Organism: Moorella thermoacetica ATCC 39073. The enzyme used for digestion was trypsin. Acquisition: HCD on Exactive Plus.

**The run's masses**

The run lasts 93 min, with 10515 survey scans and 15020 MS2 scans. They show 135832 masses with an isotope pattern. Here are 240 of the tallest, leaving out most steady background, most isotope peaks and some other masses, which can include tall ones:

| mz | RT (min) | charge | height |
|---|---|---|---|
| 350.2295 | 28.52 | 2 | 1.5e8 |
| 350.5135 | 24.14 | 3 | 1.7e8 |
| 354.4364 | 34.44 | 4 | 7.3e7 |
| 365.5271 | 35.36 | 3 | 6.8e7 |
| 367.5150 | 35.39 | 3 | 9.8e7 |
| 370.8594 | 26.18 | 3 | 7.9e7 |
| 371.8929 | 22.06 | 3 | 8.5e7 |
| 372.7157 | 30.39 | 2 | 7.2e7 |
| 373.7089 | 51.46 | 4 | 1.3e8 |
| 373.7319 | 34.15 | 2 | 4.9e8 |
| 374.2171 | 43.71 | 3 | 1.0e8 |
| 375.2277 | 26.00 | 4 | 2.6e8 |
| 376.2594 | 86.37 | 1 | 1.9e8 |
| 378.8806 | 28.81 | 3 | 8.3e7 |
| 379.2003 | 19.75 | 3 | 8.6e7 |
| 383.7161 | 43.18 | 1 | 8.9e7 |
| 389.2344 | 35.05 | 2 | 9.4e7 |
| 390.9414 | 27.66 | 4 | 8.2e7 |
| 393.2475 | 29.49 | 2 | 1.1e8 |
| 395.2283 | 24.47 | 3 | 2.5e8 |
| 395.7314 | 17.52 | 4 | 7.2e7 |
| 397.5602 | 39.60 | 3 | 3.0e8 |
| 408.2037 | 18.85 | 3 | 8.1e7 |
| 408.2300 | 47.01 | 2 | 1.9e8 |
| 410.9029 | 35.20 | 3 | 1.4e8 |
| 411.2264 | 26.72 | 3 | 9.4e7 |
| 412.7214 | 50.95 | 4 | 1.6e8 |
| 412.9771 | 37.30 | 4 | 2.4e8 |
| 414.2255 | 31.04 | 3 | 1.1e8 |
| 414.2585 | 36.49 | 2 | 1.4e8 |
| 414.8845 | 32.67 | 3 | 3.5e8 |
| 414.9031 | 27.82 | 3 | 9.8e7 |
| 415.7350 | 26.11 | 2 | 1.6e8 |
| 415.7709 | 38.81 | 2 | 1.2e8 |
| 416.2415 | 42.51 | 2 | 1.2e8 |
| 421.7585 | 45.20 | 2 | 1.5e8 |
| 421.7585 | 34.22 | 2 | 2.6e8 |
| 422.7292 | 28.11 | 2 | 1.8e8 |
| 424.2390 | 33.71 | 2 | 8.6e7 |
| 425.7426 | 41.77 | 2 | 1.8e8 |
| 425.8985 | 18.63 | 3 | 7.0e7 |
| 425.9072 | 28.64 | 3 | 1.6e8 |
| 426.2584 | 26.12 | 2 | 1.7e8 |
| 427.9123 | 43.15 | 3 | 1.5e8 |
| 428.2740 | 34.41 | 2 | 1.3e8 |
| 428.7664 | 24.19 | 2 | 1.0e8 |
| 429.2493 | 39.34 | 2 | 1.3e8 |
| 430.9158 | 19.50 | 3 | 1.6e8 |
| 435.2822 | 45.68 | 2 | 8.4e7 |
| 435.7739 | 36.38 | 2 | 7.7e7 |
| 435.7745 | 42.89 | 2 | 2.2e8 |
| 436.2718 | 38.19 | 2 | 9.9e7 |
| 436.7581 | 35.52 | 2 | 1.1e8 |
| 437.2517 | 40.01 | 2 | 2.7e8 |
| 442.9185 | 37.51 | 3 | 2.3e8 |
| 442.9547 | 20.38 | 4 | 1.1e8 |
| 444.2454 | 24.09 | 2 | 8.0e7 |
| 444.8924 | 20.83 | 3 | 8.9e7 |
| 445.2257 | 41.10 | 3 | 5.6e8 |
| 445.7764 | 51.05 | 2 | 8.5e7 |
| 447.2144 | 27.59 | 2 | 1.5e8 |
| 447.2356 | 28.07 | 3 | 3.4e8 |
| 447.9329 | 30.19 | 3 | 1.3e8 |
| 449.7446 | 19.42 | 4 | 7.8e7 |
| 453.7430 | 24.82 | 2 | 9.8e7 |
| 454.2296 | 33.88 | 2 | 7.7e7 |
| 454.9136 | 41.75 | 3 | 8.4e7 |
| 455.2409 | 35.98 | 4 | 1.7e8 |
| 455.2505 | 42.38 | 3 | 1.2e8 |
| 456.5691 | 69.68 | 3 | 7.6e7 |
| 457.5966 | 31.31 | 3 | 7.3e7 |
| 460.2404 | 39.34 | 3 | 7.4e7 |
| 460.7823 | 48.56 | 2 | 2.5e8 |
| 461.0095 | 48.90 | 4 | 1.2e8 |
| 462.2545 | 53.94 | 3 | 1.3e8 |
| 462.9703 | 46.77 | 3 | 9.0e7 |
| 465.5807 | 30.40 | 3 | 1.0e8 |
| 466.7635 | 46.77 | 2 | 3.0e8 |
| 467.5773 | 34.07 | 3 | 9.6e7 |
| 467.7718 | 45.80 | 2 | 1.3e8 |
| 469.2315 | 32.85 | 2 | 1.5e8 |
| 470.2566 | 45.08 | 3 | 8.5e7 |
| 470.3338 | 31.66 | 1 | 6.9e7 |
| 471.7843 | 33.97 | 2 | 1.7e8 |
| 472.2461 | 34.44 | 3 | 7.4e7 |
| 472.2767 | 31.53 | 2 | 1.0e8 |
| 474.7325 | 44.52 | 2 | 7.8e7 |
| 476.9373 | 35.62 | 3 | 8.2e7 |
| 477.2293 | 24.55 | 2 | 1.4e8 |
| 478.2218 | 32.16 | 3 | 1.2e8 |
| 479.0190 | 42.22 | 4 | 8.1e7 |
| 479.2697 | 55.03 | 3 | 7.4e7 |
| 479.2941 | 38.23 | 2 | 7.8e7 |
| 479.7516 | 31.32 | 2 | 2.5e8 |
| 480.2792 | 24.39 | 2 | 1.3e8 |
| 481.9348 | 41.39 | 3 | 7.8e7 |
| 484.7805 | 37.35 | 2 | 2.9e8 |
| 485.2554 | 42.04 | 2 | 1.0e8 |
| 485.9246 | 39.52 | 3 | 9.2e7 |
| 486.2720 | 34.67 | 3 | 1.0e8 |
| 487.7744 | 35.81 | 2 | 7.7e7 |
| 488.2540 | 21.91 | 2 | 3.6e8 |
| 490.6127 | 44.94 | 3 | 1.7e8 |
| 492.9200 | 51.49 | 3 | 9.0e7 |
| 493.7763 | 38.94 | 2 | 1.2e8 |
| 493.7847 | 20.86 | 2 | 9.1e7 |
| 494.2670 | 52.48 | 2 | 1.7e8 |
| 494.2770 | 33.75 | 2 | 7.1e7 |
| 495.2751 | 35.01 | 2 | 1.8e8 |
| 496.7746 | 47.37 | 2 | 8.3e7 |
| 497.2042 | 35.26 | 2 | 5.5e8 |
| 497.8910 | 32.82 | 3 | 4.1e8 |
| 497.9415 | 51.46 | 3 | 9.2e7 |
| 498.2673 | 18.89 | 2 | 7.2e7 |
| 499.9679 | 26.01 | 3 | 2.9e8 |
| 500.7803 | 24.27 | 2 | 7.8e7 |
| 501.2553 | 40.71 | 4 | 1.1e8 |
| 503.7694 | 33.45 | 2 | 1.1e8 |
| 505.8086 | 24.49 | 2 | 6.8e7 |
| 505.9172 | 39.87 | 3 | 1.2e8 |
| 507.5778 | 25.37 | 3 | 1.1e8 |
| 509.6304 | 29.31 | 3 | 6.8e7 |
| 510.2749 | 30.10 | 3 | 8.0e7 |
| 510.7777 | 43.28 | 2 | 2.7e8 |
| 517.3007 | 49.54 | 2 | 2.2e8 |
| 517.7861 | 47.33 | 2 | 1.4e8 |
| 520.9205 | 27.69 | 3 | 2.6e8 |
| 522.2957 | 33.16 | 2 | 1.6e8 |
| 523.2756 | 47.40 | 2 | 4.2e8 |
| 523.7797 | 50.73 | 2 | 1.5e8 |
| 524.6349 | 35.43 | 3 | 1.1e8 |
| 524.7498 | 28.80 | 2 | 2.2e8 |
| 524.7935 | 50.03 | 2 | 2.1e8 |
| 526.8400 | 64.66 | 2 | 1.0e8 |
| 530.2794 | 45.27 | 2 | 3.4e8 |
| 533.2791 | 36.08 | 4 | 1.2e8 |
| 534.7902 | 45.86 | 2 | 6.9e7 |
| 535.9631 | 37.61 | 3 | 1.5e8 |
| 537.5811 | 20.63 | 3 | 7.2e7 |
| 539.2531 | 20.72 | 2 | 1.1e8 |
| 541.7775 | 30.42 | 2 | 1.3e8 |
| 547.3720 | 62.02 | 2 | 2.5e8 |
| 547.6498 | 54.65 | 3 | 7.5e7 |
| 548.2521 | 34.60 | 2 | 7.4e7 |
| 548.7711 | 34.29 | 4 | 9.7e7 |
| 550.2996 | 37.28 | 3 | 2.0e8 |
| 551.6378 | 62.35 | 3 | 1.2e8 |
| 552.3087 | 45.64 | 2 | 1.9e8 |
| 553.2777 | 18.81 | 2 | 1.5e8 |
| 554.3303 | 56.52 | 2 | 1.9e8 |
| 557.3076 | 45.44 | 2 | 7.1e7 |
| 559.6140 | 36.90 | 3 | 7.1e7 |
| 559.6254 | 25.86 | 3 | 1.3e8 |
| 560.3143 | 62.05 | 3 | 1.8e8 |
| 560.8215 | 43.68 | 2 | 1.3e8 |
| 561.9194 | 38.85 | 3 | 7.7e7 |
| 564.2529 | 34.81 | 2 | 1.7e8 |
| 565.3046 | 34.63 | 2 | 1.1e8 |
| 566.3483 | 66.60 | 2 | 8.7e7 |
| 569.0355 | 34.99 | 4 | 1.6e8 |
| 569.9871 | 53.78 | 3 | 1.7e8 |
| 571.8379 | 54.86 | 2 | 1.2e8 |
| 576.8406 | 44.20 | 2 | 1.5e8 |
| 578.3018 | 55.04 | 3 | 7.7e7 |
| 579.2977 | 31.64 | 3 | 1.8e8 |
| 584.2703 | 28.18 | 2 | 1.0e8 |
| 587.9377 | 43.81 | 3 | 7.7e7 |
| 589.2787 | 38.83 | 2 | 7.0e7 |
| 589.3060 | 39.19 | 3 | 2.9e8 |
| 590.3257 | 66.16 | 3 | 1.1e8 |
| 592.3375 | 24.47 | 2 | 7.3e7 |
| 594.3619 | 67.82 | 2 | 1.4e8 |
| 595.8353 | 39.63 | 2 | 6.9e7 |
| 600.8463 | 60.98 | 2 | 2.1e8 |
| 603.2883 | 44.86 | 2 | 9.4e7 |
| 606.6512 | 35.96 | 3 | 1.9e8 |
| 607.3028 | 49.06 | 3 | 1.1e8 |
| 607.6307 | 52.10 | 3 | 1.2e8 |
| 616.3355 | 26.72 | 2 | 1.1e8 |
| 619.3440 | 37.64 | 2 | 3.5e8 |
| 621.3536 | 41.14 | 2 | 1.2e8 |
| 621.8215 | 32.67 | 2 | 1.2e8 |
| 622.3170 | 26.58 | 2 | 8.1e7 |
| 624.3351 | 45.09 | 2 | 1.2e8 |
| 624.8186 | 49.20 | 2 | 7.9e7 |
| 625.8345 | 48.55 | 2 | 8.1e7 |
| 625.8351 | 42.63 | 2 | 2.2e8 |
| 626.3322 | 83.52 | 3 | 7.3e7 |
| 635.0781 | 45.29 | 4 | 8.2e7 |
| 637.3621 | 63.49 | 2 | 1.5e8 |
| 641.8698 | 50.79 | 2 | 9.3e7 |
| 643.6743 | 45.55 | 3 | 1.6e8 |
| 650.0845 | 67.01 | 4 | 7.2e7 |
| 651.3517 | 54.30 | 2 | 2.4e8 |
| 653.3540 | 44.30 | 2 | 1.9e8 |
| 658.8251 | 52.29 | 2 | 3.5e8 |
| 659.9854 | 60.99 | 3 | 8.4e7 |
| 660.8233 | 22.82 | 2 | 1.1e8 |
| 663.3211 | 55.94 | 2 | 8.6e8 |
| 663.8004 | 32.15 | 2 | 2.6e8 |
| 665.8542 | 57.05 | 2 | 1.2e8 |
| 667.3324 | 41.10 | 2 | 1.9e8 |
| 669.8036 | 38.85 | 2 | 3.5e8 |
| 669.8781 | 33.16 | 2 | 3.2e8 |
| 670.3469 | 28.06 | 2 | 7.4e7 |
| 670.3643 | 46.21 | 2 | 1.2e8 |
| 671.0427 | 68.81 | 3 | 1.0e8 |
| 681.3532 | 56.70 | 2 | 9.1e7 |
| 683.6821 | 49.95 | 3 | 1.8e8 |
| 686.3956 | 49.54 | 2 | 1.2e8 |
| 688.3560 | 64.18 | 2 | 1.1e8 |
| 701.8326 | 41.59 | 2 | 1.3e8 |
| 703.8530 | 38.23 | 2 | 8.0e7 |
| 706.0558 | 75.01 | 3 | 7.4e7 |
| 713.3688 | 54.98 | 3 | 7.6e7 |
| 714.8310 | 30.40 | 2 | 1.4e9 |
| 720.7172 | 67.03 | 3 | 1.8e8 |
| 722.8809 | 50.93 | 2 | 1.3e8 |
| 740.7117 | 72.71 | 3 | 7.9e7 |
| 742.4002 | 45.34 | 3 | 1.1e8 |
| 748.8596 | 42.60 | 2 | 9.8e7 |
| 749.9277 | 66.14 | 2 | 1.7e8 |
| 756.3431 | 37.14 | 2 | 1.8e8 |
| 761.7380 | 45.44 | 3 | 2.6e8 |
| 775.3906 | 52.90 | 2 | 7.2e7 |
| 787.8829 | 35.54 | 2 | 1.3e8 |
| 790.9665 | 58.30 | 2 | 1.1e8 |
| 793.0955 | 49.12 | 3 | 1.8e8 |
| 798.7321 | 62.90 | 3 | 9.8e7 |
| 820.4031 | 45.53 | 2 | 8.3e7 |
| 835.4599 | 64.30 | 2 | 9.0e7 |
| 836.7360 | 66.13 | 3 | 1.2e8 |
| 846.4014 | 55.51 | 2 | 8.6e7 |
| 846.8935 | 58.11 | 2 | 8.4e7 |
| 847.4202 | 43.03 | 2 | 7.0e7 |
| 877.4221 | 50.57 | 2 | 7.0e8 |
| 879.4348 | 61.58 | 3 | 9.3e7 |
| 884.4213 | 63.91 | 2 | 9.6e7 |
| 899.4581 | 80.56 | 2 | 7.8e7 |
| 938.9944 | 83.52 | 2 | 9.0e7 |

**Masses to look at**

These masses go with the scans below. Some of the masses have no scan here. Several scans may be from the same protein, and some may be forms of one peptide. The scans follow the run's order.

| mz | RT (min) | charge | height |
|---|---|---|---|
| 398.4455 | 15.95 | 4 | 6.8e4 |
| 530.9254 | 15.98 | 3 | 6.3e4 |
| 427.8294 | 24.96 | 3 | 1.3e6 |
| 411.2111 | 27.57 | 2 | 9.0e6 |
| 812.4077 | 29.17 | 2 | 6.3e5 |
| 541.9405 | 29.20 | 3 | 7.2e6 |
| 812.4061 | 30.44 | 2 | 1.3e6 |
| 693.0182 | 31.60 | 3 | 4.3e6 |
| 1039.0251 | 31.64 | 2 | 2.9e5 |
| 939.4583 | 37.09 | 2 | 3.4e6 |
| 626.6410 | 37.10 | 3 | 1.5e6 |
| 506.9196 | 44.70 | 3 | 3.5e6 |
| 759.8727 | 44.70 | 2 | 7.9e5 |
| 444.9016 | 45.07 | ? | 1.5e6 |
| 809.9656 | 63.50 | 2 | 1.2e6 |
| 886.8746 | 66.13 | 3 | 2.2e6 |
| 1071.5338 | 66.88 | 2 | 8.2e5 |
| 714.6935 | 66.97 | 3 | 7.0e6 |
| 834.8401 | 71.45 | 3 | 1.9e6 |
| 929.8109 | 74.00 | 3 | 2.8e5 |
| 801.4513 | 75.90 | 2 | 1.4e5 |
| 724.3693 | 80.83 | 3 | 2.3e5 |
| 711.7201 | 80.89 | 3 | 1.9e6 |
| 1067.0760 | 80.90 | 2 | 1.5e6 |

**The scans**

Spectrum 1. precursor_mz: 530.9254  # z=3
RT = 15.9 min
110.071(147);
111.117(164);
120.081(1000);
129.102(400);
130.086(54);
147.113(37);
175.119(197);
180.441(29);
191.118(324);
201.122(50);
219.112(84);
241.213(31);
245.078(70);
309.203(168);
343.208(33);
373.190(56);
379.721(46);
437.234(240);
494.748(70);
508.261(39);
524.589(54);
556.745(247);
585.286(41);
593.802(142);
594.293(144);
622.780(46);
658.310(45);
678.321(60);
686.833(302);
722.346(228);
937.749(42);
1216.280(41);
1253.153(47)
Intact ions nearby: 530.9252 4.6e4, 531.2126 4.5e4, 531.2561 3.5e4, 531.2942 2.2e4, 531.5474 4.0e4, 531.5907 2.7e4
Peptide call: FAGEPTDDRRNNAK - almost certain
From: dITP/XTP pyrophosphatase (Moth_0520, Q2RL39)
Fragment assignments:
- F immonium, 120.081
- y(1)-H2O, 129.102
- a(2), 191.118
- y(12)^2, 686.833
- y(7)^2, 437.234
- y(13)^2, 722.346
- y(10)^2, 593.802
- b(2), 219.112
- y(8)^2, 494.748
- y(1)-NH3, 130.086
- y(2)-NH3, 201.122
- y(6)^2, 379.721
- y(11)^2, 658.310
- y(10)-NH3^2, 585.286
- y(1), 147.113

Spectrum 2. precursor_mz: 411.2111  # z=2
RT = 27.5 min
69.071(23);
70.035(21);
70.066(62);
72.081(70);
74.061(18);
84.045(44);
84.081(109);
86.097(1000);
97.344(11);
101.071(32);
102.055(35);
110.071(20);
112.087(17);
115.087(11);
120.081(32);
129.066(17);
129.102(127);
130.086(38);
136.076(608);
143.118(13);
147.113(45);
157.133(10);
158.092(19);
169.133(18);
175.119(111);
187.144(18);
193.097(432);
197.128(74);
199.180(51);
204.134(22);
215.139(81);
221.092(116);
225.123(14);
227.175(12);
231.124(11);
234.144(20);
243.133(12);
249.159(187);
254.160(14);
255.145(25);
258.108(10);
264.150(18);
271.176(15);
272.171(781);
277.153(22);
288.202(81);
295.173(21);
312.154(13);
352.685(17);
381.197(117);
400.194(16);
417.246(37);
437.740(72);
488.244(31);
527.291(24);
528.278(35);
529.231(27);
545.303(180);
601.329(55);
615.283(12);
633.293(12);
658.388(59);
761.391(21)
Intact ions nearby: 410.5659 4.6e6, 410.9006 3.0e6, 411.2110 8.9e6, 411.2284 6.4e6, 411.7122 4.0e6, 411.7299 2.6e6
Peptide call: GYLTDPR - highly likely
From: Aconitase (Moth_1882, Q2RHA7)
Fragment assignments:
- L/I immonium, 86.097
- y(2), 272.171
- Y immonium, 136.076
- a(2), 193.097
- int YL-CO, 249.159
- b(2), 221.092
- y(1), 175.119
- int LT, 215.139
- int LT-H2O, 197.128
- P immonium, 70.066
- y(5), 601.329
- y(4), 488.244
- y(2)-NH3, 255.145
- int YL, 277.153
- y(1)-NH3, 158.092
- int LT-CO, 187.144
- T immonium, 74.061
- R-NH3 immonium, 112.087
- y(2)-H2O, 254.160

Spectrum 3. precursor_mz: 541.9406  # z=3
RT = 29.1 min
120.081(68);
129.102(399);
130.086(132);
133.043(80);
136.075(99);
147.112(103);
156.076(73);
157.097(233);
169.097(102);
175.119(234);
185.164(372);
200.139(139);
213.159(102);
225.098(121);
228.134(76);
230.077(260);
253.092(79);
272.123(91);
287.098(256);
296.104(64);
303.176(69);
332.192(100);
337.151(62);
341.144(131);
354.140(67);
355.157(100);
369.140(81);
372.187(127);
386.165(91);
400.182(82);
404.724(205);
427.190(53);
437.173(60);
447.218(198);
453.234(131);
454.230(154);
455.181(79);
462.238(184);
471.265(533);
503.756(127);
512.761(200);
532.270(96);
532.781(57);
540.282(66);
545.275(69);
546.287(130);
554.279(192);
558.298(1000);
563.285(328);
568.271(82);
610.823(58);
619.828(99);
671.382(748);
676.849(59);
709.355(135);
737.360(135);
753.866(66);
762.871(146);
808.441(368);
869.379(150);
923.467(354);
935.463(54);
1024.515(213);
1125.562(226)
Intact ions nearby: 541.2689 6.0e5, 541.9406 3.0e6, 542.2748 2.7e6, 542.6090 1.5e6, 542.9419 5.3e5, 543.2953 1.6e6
Peptide call: VGDNITTDHISPAGAR - almost certain
From: Aconitase (Moth_1882, Q2RHA7)
Fragment assignments:
- y(6), 558.298
- y(7), 671.382
- y(5), 471.265
- a(2), 129.102
- y(8), 808.441
- y(9), 923.467
- y(11)^2, 563.285
- int DN, 230.077
- int GDN, 287.098
- y(1), 175.119
- b(2), 157.097
- y(11), 1125.562
- y(10), 1024.515
- y(8)^2, 404.724
- y(10)^2, 512.761
- y(11)-H2O^2, 554.279
- y(9)^2, 462.238
- y(15)^2, 762.871
- int NI-CO, 200.139
- y(9)-H2O^2, 453.234
- y(10)-H2O^2, 503.756
- int DH-CO, 225.098
- int PA, 169.097
- y(12)^2, 619.828
- b(3), 272.123
- b(4), 386.165
- int GDNI, 400.182
- b(11)-H2O^2, 568.271
- b(4)-NH3, 369.140
- int DH, 253.092
- int NI, 228.134
- y(3), 303.176
- int TDH, 354.140
- y(15)-H2O^2, 753.866
- y(13)^2, 676.849
- y(12)-H2O^2, 610.823

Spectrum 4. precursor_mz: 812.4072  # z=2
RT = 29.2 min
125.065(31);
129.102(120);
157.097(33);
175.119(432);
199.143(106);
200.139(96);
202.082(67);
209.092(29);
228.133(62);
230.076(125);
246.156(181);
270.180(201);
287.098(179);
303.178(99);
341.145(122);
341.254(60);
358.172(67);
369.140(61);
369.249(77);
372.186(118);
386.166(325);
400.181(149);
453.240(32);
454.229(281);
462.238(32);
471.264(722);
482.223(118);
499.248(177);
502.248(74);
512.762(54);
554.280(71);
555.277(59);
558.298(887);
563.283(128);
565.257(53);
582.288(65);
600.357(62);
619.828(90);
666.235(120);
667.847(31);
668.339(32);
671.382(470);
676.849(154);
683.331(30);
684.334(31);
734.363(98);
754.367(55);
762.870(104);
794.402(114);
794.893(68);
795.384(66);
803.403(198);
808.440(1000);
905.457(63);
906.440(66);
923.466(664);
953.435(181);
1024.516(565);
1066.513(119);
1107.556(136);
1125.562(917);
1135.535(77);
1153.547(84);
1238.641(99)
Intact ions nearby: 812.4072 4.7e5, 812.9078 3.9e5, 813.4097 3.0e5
Same neutral mass as scan 3, at another charge and at about the same time. Recurring here: that scan's y(9)^2, y(10), y(10)^2, y(11), y(11)^2, y(12)^2, y(13)^2 and y(15)^2.
Peptide call: VGDNITTDHISPAGAR - almost certain
From: Aconitase (Moth_1882, Q2RHA7)
Fragment assignments:
- y(8), 808.440
- y(11), 1125.562
- y(6), 558.298
- y(5), 471.264
- y(9), 923.466
- y(10), 1024.516
- y(7), 671.382
- y(1), 175.119
- b(4), 386.166
- prec-H2O^2, 803.403
- y(2), 246.156
- b(9), 953.435
- int GDN, 287.098
- b(5), 499.248
- y(13)^2, 676.849
- int GDNI, 400.181
- y(11)-H2O, 1107.556
- y(11)^2, 563.283
- int DN, 230.076
- a(2), 129.102
- b(10), 1066.513
- b(5)-NH3, 482.223
- y(15)^2, 762.870
- y(3), 303.178
- y(12), 1238.641
- y(14)^2, 734.363
- int NI-CO, 200.139
- y(12)^2, 619.828
- b(11), 1153.547
- b(11)-H2O, 1135.535
- y(11)-H2O^2, 554.280
- a(4), 358.172
- int DN-CO, 202.082
- y(9)-NH3, 906.440
- b(6)-H2O, 582.288
- y(9)-H2O, 905.457
- int NI, 228.133
- b(4)-NH3, 369.140
- y(15)-NH3^2, 754.367
- y(10)^2, 512.762
- b(2), 157.097
- y(13)-NH3^2, 668.339
- y(9)^2, 462.238
- y(13)-H2O^2, 667.847
- b(7)-H2O, 683.331

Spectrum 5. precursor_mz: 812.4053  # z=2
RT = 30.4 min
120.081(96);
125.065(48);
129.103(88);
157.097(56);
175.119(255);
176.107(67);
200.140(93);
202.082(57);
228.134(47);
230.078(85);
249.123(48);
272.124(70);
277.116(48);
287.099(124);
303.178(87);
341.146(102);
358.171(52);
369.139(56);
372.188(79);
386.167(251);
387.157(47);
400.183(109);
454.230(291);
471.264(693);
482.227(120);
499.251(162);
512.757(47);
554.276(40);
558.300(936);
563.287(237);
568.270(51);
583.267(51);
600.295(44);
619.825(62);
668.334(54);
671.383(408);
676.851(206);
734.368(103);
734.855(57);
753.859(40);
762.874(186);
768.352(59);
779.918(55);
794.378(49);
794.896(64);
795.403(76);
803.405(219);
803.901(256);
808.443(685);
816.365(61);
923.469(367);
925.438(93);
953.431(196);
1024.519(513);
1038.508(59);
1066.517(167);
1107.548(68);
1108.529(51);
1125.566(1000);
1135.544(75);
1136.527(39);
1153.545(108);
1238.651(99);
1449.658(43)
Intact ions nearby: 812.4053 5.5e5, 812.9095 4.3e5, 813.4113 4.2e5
Same precursor as scan 4. Shared peaks include that scan's y(10)^2, y(11), y(11)^2, y(12), y(12)^2, y(13)^2, y(14)^2 and y(15)^2.
Peptide call: VGDNITTDHISPAGAR - almost certain
From: Aconitase (Moth_1882, Q2RHA7)
Fragment assignments:
- y(11), 1125.566
- y(6), 558.300
- y(5), 471.264
- y(8), 808.443
- y(10), 1024.519
- y(7), 671.383
- y(9), 923.469
- prec-NH3^2, 803.901
- y(1), 175.119
- b(4), 386.167
- y(11)^2, 563.287
- prec-H2O^2, 803.405
- y(13)^2, 676.851
- b(9), 953.431
- y(15)^2, 762.874
- b(10), 1066.517
- b(5), 499.251
- int GDN, 287.099
- b(5)-NH3, 482.227
- int GDNI, 400.183
- b(11), 1153.545
- y(14)^2, 734.368
- y(12), 1238.651
- int NI-CO, 200.140
- a(9), 925.438
- a(2), 129.103
- y(3), 303.178
- int DN, 230.078
- b(11)-H2O, 1135.544
- b(3), 272.124
- y(11)-H2O, 1107.548
- y(12)^2, 619.825
- b(8), 816.365
- int DN-CO, 202.082
- b(2), 157.097
- b(4)-NH3, 369.139
- y(13)-NH3^2, 668.334
- a(4), 358.171
- b(11)-H2O^2, 568.270
- b(6)-NH3, 583.267
- y(11)-NH3, 1108.529
- y(10)^2, 512.757
- int NI, 228.134
- b(6), 600.295
- y(11)-H2O^2, 554.276
- b(11)-NH3, 1136.527

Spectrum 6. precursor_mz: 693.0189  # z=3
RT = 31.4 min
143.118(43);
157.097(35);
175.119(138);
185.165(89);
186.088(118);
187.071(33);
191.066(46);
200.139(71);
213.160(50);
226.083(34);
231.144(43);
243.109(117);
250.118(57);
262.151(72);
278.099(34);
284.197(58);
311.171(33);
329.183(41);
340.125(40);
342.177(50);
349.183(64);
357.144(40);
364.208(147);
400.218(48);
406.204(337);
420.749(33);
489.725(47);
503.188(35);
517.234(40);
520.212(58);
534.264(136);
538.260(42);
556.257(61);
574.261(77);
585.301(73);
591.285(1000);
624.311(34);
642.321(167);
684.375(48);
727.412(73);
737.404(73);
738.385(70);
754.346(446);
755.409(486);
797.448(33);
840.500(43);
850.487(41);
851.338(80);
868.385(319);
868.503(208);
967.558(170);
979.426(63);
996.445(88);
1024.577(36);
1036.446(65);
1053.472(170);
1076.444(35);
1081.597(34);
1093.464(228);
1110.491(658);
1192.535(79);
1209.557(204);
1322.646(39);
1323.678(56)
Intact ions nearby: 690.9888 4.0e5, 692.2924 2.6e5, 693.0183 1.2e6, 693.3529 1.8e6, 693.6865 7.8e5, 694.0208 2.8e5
Peptide call: AKEAGQGIIVGGQNYGQGSSR - almost certain
From: Aconitase (Moth_1882, Q2RHA7)
Fragment assignments:
- y(6), 591.285
- y(11), 1110.491
- b(8), 755.409
- y(7), 754.346
- y(4), 406.204
- y(8), 868.385
- y(11)-NH3, 1093.464
- y(12), 1209.557
- b(10), 967.558
- y(10), 1053.472
- b(7), 642.321
- y(1), 175.119
- y(5), 534.264
- int GQ, 186.088
- int QN, 243.109
- int IV-CO, 185.165
- y(9), 996.445
- y(12)-NH3, 1192.535
- y(6)-NH3, 574.261
- b(6), 585.301
- a(8), 727.412
- y(2), 262.151
- b(2), 200.139
- b(8)-NH3, 738.385
- y(10)-NH3, 1036.446
- y(3), 349.183
- y(9)-NH3, 979.426
- int GII, 284.197
- int VGGQ, 342.177
- int IV, 213.160
- b(4), 400.218
- y(9)-H2O^2, 489.725
- b(3), 329.183
- y(5)-NH3, 517.234
- y(13), 1322.646
- b(11), 1024.577
- int VG, 157.097
- b(12), 1081.597
- b(7)-H2O, 624.311
- b(3)-H2O, 311.171

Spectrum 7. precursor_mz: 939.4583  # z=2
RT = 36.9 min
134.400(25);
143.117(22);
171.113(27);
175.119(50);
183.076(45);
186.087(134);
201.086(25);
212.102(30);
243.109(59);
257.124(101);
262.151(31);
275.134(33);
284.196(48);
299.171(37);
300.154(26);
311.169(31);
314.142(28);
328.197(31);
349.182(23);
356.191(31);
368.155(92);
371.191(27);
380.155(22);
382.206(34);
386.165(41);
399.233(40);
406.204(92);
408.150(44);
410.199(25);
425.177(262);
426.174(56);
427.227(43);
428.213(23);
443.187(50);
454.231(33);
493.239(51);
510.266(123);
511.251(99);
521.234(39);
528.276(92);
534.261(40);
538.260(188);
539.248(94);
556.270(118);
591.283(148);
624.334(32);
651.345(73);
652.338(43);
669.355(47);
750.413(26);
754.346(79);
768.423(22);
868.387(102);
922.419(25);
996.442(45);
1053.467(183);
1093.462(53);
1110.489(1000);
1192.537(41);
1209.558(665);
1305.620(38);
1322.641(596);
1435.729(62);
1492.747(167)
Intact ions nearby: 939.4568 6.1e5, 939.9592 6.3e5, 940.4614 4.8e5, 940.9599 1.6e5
Compared with scan 6, the neutral mass is about 199.13 Da lighter. Shared peaks include that scan's y(6), y(7), y(8), y(9), y(10), y(11), y(12) and y(13). Shifted by that mass: scan 6's b(4) to 201.086 (b(2) here), b(6) to 386.165 (b(4) here), b(7) to 443.187 (b(5) here), b(8) to 556.270 (b(6) here), b(10) to 768.423 (b(8) here).
Peptide call: EAGQGIIVGGQNYGQGSSR - almost certain
From: Aconitase (Moth_1882, Q2RHA7)
Fragment assignments:
- y(11), 1110.489
- y(12), 1209.558
- y(13), 1322.641
- b(5)-H2O, 425.177
- b(6)-H2O, 538.260
- y(10), 1053.467
- y(15), 1492.747
- y(6), 591.283
- int GQ, 186.087
- b(6), 556.270
- y(8), 868.387
- int AGQ, 257.124
- b(6)-NH3, 539.248
- a(6), 528.276
- b(4)-H2O, 368.155
- y(4), 406.204
- y(7), 754.346
- b(7)-H2O, 651.345
- y(14), 1435.729
- int QN, 243.109
- y(11)-NH3, 1093.462
- b(5), 443.187
- y(1), 175.119
- int GII, 284.196
- b(7), 669.355
- b(2)-H2O, 183.076
- y(9), 996.442
- y(12)-NH3, 1192.537
- b(4), 386.165
- y(5), 534.261
- y(13)-NH3, 1305.620
- int QGI, 299.171
- int GQGI, 356.191
- y(2), 262.151
- int GI, 171.113
- b(8)-H2O, 750.413
- b(2), 201.086
- y(3), 349.182
- int GI-CO, 143.117
- b(8), 768.423

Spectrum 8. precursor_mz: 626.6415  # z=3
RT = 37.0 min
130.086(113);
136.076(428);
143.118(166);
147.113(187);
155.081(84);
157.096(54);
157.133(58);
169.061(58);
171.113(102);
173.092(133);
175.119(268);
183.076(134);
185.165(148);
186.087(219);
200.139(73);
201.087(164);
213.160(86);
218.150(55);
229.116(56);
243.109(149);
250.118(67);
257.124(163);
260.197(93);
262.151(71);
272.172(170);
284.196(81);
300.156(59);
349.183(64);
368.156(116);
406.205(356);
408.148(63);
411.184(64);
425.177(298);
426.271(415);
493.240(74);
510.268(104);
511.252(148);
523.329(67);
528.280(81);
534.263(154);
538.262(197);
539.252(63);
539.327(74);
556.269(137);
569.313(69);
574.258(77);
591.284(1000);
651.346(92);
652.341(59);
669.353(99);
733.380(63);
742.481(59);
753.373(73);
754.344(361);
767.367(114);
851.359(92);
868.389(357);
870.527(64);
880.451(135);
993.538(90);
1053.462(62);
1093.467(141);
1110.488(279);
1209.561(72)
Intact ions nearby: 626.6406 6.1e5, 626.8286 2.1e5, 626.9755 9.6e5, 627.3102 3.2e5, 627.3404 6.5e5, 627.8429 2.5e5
The same neutral mass as scan 7, in a different charge state and at about the same time. The peaks in common include that scan's y(4), y(5), y(6), y(7), y(8), y(10), y(11) and y(12).
Peptide call: EAGQGIIVGGQNYGQGSSR - almost certain
From: Aconitase (Moth_1882, Q2RHA7)
Fragment assignments:
- y(6), 591.284
- Y immonium, 136.076
- y(7), 754.344
- y(8), 868.389
- y(4), 406.205
- b(5)-H2O, 425.177
- y(11), 1110.488
- y(1), 175.119
- int GQ, 186.087
- b(6)-H2O, 538.262
- int GI-CO, 143.118
- b(2), 201.087
- int AGQ, 257.124
- y(5), 534.263
- int QN, 243.109
- int IV-CO, 185.165
- y(11)-NH3, 1093.467
- b(6), 556.269
- b(2)-H2O, 183.076
- a(2), 173.092
- b(4)-H2O, 368.156
- int GI, 171.113
- b(7), 669.353
- b(7)-H2O, 651.346
- y(8)-NH3, 851.359
- int IV, 213.160
- int GII, 284.196
- a(6), 528.280
- y(6)-NH3, 574.258
- y(12), 1209.561
- y(2), 262.151
- y(3), 349.183
- b(6)-NH3, 539.252
- y(10), 1053.462
- int VG, 157.096

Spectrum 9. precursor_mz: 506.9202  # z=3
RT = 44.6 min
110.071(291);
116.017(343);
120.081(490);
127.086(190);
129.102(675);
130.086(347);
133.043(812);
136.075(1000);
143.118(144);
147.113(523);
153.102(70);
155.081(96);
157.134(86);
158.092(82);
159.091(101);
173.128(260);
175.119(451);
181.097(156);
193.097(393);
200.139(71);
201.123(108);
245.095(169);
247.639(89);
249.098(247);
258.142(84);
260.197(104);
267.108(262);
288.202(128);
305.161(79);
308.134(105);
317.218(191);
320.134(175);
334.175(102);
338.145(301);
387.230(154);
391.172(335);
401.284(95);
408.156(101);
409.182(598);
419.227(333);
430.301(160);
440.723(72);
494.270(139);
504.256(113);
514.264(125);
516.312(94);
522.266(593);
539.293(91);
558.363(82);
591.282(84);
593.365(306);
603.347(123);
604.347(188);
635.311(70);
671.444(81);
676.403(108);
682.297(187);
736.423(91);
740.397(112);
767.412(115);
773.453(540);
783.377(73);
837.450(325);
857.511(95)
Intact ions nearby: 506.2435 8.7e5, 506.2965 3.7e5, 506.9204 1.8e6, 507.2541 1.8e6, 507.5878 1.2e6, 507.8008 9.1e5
Peptide call: EHAALC(+57.02)PM(+15.99)YLGIK - almost certain
From: Aconitase (Moth_1882, Q2RHA7)
Fragment assignments:
- Y immonium, 136.075
- C(cam) immonium, 133.043
- y(1)-H2O, 129.102
- b(4), 409.182
- b(5), 522.266
- y(7)-CH4SO, 773.453
- y(1), 147.113
- y(1)-NH3, 130.086
- b(4)-H2O, 391.172
- y(7)^2, 419.227
- y(7), 837.450
- y(5), 593.365
- b(3), 338.145
- H immonium, 110.071
- b(2), 267.108
- b(2)-H2O, 249.098
- y(3), 317.218
- b(6), 682.297
- b(3)-H2O, 320.134
- int PM(+15.99), 245.095
- y(4), 430.301
- y(7)-CH4SO^2, 387.230
- a(5), 494.270
- b(5)-H2O, 504.256
- y(6), 740.397
- y(6)-CH4SO, 676.403
- y(2), 260.197
- int YLG, 334.175
- int PM(+15.99)Y, 408.156

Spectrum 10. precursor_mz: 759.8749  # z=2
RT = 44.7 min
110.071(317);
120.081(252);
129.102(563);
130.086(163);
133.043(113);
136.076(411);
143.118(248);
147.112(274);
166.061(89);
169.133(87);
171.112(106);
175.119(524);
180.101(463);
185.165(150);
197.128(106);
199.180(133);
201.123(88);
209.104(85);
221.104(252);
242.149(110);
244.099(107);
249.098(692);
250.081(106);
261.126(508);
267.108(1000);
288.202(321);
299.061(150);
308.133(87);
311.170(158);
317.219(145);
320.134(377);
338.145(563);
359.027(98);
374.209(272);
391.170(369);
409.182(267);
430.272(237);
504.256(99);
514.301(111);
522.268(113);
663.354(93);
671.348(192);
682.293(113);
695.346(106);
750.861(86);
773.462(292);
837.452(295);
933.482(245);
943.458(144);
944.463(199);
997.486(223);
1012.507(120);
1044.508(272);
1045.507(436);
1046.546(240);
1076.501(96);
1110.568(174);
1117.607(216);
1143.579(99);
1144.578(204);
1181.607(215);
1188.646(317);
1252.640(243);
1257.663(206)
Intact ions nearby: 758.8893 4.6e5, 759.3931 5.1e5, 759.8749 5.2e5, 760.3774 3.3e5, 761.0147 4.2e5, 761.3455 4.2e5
Same neutral mass as scan 9, in a different charge state and at about the same time. The peaks in common include that scan's b(2), b(3), b(4), b(5), b(6), y(1), y(3) and y(7).
Peptide call: EHAALC(+57.02)PM(+15.99)YLGIK - almost certain
From: Aconitase (Moth_1882, Q2RHA7)
Fragment assignments:
- b(2), 267.108
- b(2)-H2O, 249.098
- y(1)-H2O, 129.102
- b(3), 338.145
- Y immonium, 136.076
- b(3)-H2O, 320.134
- b(4)-H2O, 391.170
- H immonium, 110.071
- y(11)-CH4SO, 1188.646
- y(7), 837.452
- y(1), 147.112
- b(4), 409.182
- int LG-CO, 143.118
- y(8)-CH4SO, 933.482
- y(11), 1252.640
- y(8), 997.486
- y(10)-CH4SO, 1117.607
- y(10), 1181.607
- y(9), 1110.568
- y(1)-NH3, 130.086
- y(3), 317.219
- C(cam) immonium, 133.043
- b(5), 522.268
- b(6), 682.293
- int LG, 171.112
- y(12)^2, 695.346
- b(5)-H2O, 504.256
- y(12)-CH4SO^2, 663.354
- prec-H2O^2, 750.861
- int HA, 209.104
Likely also present: LM(+15.99)LVTGNTPGNDLR, 2+, precursor 758.89. Ions: y(1) 175.119, b(2) 261.126, y(2) 288.202, b(3) 374.209, y(6) 671.348, y(9) 943.458, y(10) 1044.508, y(11) 1143.579

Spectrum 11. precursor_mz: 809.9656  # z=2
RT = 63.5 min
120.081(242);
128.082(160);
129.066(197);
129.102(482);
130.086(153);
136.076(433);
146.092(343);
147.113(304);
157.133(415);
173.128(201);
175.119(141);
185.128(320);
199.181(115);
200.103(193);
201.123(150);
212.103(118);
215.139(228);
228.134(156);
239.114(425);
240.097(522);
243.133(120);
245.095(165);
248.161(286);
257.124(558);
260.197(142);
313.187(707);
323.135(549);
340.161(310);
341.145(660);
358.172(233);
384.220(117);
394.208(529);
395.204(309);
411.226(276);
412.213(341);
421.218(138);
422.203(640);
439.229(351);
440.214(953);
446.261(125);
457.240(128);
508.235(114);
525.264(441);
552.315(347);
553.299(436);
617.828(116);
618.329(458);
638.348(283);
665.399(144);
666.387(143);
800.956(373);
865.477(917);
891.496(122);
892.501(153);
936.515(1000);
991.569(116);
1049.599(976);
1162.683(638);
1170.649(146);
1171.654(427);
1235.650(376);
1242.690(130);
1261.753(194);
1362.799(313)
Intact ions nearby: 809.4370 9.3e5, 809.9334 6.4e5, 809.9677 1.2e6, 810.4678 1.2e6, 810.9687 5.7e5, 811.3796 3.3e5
Peptide call: QQTVILAGGLLNYTK - almost certain
From: Aconitase (Moth_1882, Q2RHA7)
Fragment assignments:
- y(9), 936.515
- y(10), 1049.599
- b(4)-NH3, 440.214
- y(8), 865.477
- b(3)-NH3, 341.145
- y(11), 1162.683
- b(2), 257.124
- b(2)-NH3, 240.097
- y(1)-H2O, 129.102
- y(4), 525.264
- b(5)-NH3, 553.299
- Y immonium, 136.076
- b(2)-H2O, 239.114
- int LA-CO, 157.133
- prec-H2O^2, 800.956
- b(4)-H2O, 439.229
- b(5)-H2O, 552.315
- int LA, 185.128
- y(13), 1362.799
- b(3)-H2O, 340.161
- y(1), 147.113
- y(2), 248.161
- y(5), 638.348
- y(3), 411.226
- b(3), 358.172
- int TV-CO, 173.128
- int AG, 129.066
- y(12), 1261.753
- int LN, 228.134
- y(1)-NH3, 130.086
- int TV, 201.123
- b(6)-H2O, 665.399
- b(6)-NH3, 666.387
- b(4), 457.240
- y(4)-NH3, 508.235

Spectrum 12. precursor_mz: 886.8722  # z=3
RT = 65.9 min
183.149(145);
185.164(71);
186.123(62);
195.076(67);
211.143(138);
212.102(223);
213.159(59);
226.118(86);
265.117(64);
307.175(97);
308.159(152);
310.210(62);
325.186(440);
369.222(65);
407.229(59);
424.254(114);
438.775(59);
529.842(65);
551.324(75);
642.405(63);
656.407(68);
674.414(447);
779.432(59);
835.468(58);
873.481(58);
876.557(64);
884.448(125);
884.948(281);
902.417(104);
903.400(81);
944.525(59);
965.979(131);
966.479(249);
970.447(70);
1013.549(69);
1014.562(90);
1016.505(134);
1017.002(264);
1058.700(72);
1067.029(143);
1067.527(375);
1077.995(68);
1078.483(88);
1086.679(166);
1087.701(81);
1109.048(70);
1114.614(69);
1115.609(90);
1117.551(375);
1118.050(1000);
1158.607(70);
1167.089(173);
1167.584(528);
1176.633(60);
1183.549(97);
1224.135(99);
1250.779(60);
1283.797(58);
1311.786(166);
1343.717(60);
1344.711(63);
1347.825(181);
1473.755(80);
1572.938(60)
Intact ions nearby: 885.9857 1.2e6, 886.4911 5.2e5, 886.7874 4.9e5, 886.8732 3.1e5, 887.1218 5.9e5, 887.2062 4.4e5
Peptide call: RGPNIKPLPLPQPPAEVITAPVLLK - about even
From: Aconitase (Moth_1882, Q2RHA7), if the peptide is right
Fragment assignments:
- y(13)^2, 674.414
- y(13), 1347.825
- b(10), 1086.679
- b(12), 1311.786
- b(12)^2, 656.407
- b(8), 876.557
- y(12), 1250.779
- y(15), 1572.938
- b(8)^2, 438.775
- a(12), 1283.797

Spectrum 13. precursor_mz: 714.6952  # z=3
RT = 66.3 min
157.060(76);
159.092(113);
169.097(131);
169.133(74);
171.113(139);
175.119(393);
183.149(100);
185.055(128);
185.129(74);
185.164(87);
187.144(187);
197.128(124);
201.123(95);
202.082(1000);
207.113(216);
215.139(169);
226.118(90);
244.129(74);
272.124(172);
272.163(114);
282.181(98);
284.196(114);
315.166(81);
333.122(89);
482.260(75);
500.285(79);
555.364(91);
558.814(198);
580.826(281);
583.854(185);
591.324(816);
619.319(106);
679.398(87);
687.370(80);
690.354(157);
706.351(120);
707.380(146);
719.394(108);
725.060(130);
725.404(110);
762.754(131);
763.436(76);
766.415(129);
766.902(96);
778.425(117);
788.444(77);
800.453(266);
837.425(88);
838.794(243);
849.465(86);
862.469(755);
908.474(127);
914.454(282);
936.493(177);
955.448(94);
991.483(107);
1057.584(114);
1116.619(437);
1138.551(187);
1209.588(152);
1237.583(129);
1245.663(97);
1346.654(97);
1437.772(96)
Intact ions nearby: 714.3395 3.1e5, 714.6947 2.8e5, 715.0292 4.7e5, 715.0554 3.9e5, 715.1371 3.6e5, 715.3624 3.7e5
Peptide call: SNIPALAEHAFEGVDPTFAR - highly likely
From: Aconitase (Moth_1882, Q2RHA7)
Fragment assignments:
- b(2), 202.082
- y(5), 591.324
- y(1), 175.119
- y(17)^2, 914.454
- y(10), 1138.551
- int GVD, 272.124
- y(11), 1209.588
- b(2)-NH3, 185.055
- y(6), 706.351
- y(9), 991.483
- int PALAEH, 619.319
- int IPA, 282.181
- y(12), 1346.654
- b(3), 315.166
- int PALAE, 482.260

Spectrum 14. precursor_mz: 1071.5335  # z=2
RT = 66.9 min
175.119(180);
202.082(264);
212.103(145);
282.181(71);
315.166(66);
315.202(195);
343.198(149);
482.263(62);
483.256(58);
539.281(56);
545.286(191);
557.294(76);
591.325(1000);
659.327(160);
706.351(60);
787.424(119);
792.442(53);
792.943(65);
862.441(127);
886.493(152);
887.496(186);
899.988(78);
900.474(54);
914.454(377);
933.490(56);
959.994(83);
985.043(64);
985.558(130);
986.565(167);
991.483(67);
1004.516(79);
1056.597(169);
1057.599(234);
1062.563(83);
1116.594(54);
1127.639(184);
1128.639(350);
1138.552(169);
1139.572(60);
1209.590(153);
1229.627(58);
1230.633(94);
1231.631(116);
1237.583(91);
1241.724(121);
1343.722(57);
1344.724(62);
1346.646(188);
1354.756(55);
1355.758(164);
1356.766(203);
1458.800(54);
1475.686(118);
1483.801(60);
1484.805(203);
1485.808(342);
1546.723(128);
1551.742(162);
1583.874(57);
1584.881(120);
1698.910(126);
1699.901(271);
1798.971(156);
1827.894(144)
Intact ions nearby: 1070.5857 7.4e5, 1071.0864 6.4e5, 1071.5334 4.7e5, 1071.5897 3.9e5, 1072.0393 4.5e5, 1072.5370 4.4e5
The same neutral mass as scan 13, in a different charge state. The peaks in common include that scan's y(1), y(5), y(6), y(9), y(10), y(11), y(12) and y(17)^2.
Peptide call: SNIPALAEHAFEGVDPTFAR - almost certain
From: Aconitase (Moth_1882, Q2RHA7)
Fragment assignments:
- y(5), 591.325
- y(17)^2, 914.454
- b(2), 202.082
- y(12), 1346.646
- y(1), 175.119
- y(10), 1138.552
- b(15), 1551.742
- y(11), 1209.590
- y(17), 1827.894
- y(14), 1546.723
- y(8), 862.441
- y(13), 1475.686
- b(10), 1004.516
- int IPA, 282.181
- y(9), 991.483
- b(3), 315.166
- int PALAE, 482.263
- y(6), 706.351
- b(5), 483.256

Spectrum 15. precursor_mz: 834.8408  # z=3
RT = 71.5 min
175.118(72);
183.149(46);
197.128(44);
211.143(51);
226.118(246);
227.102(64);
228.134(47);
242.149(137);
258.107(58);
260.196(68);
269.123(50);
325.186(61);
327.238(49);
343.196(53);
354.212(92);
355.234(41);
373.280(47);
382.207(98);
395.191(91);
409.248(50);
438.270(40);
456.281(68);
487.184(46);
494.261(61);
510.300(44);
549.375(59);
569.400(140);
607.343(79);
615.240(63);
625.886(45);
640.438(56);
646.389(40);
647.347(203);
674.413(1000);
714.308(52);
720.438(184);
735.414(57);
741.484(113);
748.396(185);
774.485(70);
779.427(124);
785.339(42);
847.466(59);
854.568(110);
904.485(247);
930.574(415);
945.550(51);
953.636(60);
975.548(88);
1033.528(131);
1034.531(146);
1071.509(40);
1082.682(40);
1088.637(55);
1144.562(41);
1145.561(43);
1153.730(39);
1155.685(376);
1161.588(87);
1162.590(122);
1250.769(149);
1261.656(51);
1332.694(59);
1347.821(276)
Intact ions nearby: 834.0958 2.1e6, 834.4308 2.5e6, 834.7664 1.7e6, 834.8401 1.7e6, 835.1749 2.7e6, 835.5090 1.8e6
Peptide call: GPNIKPLPLPQPPAEVITAPVLLK - almost certain
From: Aconitase (Moth_1882, Q2RHA7)
Fragment assignments:
- y(13)^2, 674.413
- b(9), 930.574
- b(11), 1155.685
- y(13), 1347.821
- int PQ, 226.118
- b(7), 720.438
- y(12), 1250.769
- y(5), 569.400
- y(7), 741.484
- y(8), 854.568
- b(4), 382.207
- a(4), 354.212
- int PPAE, 395.191
- int PPAEVI, 607.343
- y(2), 260.196
- int PPAEV, 494.261
- int PNI, 325.186
- y(9), 953.636
- y(6), 640.438
- int PL, 211.143
- b(8)^2, 409.248
- b(3), 269.123
- int NI, 228.134
- y(3), 373.280
- int PL-CO, 183.149
- y(12)^2, 625.886
- int PV, 197.128
- b(5), 510.300
- int PLPLPQ, 646.389
- y(10), 1082.682

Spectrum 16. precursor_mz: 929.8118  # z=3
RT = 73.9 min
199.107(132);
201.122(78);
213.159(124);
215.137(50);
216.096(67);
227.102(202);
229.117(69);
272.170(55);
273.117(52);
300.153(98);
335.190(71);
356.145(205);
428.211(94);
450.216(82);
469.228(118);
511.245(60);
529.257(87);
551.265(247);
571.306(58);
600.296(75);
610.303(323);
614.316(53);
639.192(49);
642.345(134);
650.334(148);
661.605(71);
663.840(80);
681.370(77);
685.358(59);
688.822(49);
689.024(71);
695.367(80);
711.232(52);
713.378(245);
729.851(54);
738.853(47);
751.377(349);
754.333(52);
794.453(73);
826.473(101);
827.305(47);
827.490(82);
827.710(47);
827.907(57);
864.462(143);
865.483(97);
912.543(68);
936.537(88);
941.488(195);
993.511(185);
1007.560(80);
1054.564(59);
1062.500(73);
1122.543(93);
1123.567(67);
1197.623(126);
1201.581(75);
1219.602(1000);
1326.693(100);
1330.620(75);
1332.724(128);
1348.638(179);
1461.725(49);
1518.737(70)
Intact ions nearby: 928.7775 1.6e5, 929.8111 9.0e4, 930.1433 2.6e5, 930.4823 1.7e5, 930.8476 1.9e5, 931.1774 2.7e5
Peptide call: IAAGDTLAIDLSQGLEPEEITVTDTSK - almost certain
From: Aconitase (Moth_1882, Q2RHA7)
Fragment assignments:
- y(11), 1219.602
- y(7), 751.377
- y(11)^2, 610.303
- y(5), 551.265
- b(8), 713.378
- int EPE, 356.145
- int EP, 227.102
- b(10), 941.488
- y(9), 993.511
- y(12), 1348.638
- y(6), 650.334
- y(8), 864.462
- b(7), 642.345
- int EP-CO, 199.107
- int LEPE, 469.228
- b(14), 1326.693
- int AID, 300.153
- b(5), 428.211
- y(10), 1122.543
- b(6), 529.257
- y(4), 450.216
- b(8)-H2O, 695.367
- int LS, 201.122
- y(12)-H2O, 1330.620
- y(11)-H2O, 1201.581
- y(3), 335.190
- y(14), 1518.737
- int ID, 229.117
- int SQ, 216.096
- b(6)-H2O, 511.245
- b(11), 1054.564
- int SQG, 273.117
- int TL, 215.137
- y(13), 1461.725

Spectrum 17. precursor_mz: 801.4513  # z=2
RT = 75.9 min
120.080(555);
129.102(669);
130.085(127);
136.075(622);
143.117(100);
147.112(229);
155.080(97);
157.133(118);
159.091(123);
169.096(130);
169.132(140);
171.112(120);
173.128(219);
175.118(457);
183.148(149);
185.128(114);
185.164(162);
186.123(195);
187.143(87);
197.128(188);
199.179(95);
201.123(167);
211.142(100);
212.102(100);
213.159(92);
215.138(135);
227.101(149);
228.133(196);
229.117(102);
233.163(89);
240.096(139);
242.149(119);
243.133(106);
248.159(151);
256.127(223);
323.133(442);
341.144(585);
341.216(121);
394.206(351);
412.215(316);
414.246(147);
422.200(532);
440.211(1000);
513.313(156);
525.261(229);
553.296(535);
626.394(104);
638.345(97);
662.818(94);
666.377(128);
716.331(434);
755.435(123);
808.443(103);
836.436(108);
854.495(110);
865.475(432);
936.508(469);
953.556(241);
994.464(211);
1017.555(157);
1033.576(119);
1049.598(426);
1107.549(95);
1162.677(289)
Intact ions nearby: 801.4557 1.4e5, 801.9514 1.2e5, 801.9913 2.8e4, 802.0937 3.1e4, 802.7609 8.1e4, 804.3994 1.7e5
Against scan 11, the neutral mass is about 17.03 Da lighter. The peaks in common include scan 11's y(1), y(2), y(4), y(5), y(8), y(9), y(10) and y(11). Moved by the same mass: that scan's b(2) to 240.096, b(3) to 341.144, b(4) to 440.211.
Peptide call: (-17.03)-QQTVILAGGLLNYTK - almost certain
From: Aconitase (Moth_1882, Q2RHA7)
Fragment assignments:
- b(4), 440.211
- y(1)-H2O, 129.102
- Y immonium, 136.075
- b(3), 341.144
- b(5), 553.296
- b(4)-H2O, 422.200
- y(9), 936.508
- b(3)-H2O, 323.133
- y(8), 865.475
- y(10), 1049.598
- a(4), 412.215
- y(11), 1162.677
- y(4), 525.261
- y(1), 147.112
- int TV-CO, 173.128
- int LN, 228.133
- int TV, 201.123
- int VI-CO, 185.164
- y(2), 248.159
- b(2), 240.096
- b(6), 666.377
- y(1)-NH3, 130.085
- int LLN, 341.216
- int GL, 171.112
- int LAG, 242.149
- int LA-CO, 157.133
- int LA, 185.128
- y(7), 808.443
- int GL-CO, 143.117
- a(2), 212.102
- y(5), 638.345
- int VI, 213.159

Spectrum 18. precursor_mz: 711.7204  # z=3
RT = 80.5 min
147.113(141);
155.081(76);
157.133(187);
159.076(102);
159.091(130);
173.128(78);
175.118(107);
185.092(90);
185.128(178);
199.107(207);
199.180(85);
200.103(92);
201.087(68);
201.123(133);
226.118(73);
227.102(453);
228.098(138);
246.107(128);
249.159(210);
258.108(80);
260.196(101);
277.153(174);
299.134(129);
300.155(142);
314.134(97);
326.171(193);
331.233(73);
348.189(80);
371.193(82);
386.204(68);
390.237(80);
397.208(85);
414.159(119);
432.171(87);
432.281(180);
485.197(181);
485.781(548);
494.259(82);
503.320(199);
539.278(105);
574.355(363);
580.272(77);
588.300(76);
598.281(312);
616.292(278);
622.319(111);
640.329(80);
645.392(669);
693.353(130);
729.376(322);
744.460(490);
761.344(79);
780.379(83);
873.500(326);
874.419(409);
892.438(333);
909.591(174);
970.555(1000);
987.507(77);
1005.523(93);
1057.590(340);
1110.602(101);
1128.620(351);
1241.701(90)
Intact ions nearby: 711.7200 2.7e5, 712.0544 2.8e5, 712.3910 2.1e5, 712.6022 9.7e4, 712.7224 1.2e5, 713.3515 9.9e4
Peptide call: SGTADALIYLASPEVAAATALK - almost certain
From: Aconitase (Moth_1882, Q2RHA7)
Fragment assignments:
- y(10), 970.555
- y(7), 645.392
- y(10)^2, 485.781
- y(8), 744.460
- int PE, 227.102
- y(6), 574.355
- y(12), 1128.620
- y(11), 1057.590
- b(9), 892.438
- y(9), 873.500
- b(8), 729.376
- b(7)-H2O, 598.281
- b(7), 616.292
- int IY-CO, 249.159
- int PE-CO, 199.107
- y(5), 503.320
- int PEV, 326.171
- int AL-CO, 157.133
- b(6)-H2O, 485.197
- y(4), 432.281
- int AL, 185.128
- int IY, 277.153
- int DAL, 300.155
- y(1), 147.113
- b(3)-H2O, 228.098
- b(4)-H2O, 299.134
- b(3), 246.107
- b(5)-H2O, 414.159
- int PEVAAA, 539.278
- int GT, 159.076
- y(2), 260.196
- int SPE, 314.134
- b(10), 1005.523
- y(13), 1241.701
- int SP, 185.092
- b(5), 432.171
- int PEVA, 397.208
- int ADAL, 371.193
- int YLA, 348.189
- int ADA, 258.108
- int LIY, 390.237
- b(10)-H2O, 987.507
- a(7), 588.300
- y(3), 331.233

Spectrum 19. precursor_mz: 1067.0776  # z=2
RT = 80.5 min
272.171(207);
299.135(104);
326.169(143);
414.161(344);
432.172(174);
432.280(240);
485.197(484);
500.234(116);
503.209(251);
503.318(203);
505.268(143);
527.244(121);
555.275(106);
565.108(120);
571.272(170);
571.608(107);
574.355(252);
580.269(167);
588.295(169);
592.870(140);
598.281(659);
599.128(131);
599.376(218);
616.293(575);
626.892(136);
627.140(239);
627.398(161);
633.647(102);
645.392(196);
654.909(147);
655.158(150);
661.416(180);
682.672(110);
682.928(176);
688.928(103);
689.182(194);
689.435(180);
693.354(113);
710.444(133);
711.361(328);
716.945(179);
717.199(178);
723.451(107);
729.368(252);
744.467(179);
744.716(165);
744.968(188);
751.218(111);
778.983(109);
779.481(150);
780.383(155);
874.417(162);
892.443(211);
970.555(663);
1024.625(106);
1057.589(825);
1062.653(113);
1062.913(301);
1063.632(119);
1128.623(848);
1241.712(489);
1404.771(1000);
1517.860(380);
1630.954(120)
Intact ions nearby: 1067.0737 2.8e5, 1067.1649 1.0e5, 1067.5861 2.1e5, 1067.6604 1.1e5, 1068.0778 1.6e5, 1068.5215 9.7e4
Same neutral mass as scan 18, in a different charge state and at about the same time. Recurring here: that scan's y(5), y(6), y(7), y(8), y(10), y(11), y(12) and y(13).
Peptide call: SGTADALIYLASPEVAAATALK - almost certain
From: Aconitase (Moth_1882, Q2RHA7)
Fragment assignments:
- y(14), 1404.771
- y(12), 1128.623
- y(11), 1057.589
- y(10), 970.555
- b(7)-H2O, 598.281
- b(7), 616.293
- y(13), 1241.712
- b(6)-H2O, 485.197
- y(15), 1517.860
- b(5)-H2O, 414.161
- b(8)-H2O, 711.361
- y(6), 574.355
- b(6), 503.209
- y(4), 432.280
- b(9), 892.443
- y(5), 503.318
- y(7), 645.392
- y(8), 744.467
- b(5), 432.172
- a(7), 588.295
- int PEV, 326.169
- y(16), 1630.954
- b(4)-H2O, 299.135

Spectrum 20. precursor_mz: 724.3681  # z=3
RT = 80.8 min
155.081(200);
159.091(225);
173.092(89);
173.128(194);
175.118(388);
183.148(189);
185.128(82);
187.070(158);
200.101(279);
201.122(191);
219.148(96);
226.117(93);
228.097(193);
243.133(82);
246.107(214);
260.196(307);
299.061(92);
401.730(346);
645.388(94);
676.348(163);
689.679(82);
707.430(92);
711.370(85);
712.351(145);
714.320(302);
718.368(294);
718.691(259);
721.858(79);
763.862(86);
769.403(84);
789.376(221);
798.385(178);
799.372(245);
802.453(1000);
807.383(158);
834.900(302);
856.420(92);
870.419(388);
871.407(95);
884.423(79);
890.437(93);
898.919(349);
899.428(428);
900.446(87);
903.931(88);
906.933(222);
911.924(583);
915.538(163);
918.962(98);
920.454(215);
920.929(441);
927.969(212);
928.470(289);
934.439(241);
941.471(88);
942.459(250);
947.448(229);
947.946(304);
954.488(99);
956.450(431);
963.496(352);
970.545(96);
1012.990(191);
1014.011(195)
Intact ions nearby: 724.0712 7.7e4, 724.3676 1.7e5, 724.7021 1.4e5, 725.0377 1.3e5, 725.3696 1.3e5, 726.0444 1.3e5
Peptide call: no confident match

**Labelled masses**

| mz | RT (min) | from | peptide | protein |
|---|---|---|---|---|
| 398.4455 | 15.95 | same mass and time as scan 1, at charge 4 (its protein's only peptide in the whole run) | FAGEPTDDRRNNAK | dITP/XTP pyrophosphatase (Q2RL39) (rests on one peptide) |
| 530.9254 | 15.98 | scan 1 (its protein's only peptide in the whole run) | FAGEPTDDRRNNAK | dITP/XTP pyrophosphatase (Q2RL39) (rests on one peptide) |
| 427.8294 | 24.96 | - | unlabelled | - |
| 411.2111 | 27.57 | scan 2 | GYLTDPR | Aconitase (Q2RHA7) |
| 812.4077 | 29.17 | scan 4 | VGDNITTDHISPAGAR | Aconitase (Q2RHA7) |
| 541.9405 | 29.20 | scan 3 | VGDNITTDHISPAGAR | Aconitase (Q2RHA7) |
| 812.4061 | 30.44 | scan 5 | VGDNITTDHISPAGAR | Aconitase (Q2RHA7) |
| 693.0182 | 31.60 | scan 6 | AKEAGQGIIVGGQNYGQGSSR | Aconitase (Q2RHA7) |
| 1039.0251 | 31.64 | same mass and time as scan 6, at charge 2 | AKEAGQGIIVGGQNYGQGSSR | Aconitase (Q2RHA7) |
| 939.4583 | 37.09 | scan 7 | EAGQGIIVGGQNYGQGSSR | Aconitase (Q2RHA7) |
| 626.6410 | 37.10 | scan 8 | EAGQGIIVGGQNYGQGSSR | Aconitase (Q2RHA7) |
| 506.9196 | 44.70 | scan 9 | EHAALC(+57.02)PM(+15.99)YLGIK | Aconitase (Q2RHA7) |
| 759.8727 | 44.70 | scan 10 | EHAALC(+57.02)PM(+15.99)YLGIK | Aconitase (Q2RHA7) |
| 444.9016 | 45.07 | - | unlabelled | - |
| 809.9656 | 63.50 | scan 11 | QQTVILAGGLLNYTK | Aconitase (Q2RHA7) |
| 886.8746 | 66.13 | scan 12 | RGPNIKPLPLPQPPAEVITAPVLLK (uncertain) | Aconitase (Q2RHA7), if the peptide is right |
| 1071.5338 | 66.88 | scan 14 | SNIPALAEHAFEGVDPTFAR | Aconitase (Q2RHA7) |
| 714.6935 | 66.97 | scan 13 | SNIPALAEHAFEGVDPTFAR | Aconitase (Q2RHA7) |
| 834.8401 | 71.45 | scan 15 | GPNIKPLPLPQPPAEVITAPVLLK | Aconitase (Q2RHA7) |
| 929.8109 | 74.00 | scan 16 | IAAGDTLAIDLSQGLEPEEITVTDTSK | Aconitase (Q2RHA7) |
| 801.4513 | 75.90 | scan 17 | (-17.03)-QQTVILAGGLLNYTK | Aconitase (Q2RHA7) |
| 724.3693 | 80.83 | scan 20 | unlabelled | - |
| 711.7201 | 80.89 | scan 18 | SGTADALIYLASPEVAAATALK | Aconitase (Q2RHA7) |
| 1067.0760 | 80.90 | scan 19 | SGTADALIYLASPEVAAATALK | Aconitase (Q2RHA7) |

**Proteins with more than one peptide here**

- Scans 2, 3, 4, 5, 6, 7, 8, 9, 10, 11, 13, 14, 15, 16, 17, 18 and 19: 10 peptides of Aconitase (Moth_1882, Q2RHA7). These scans cover residues 385-413, 449-488, 494-513, 515-548, 582-608 and 622-636 of its 641 residues. Scan 12 may belong here too.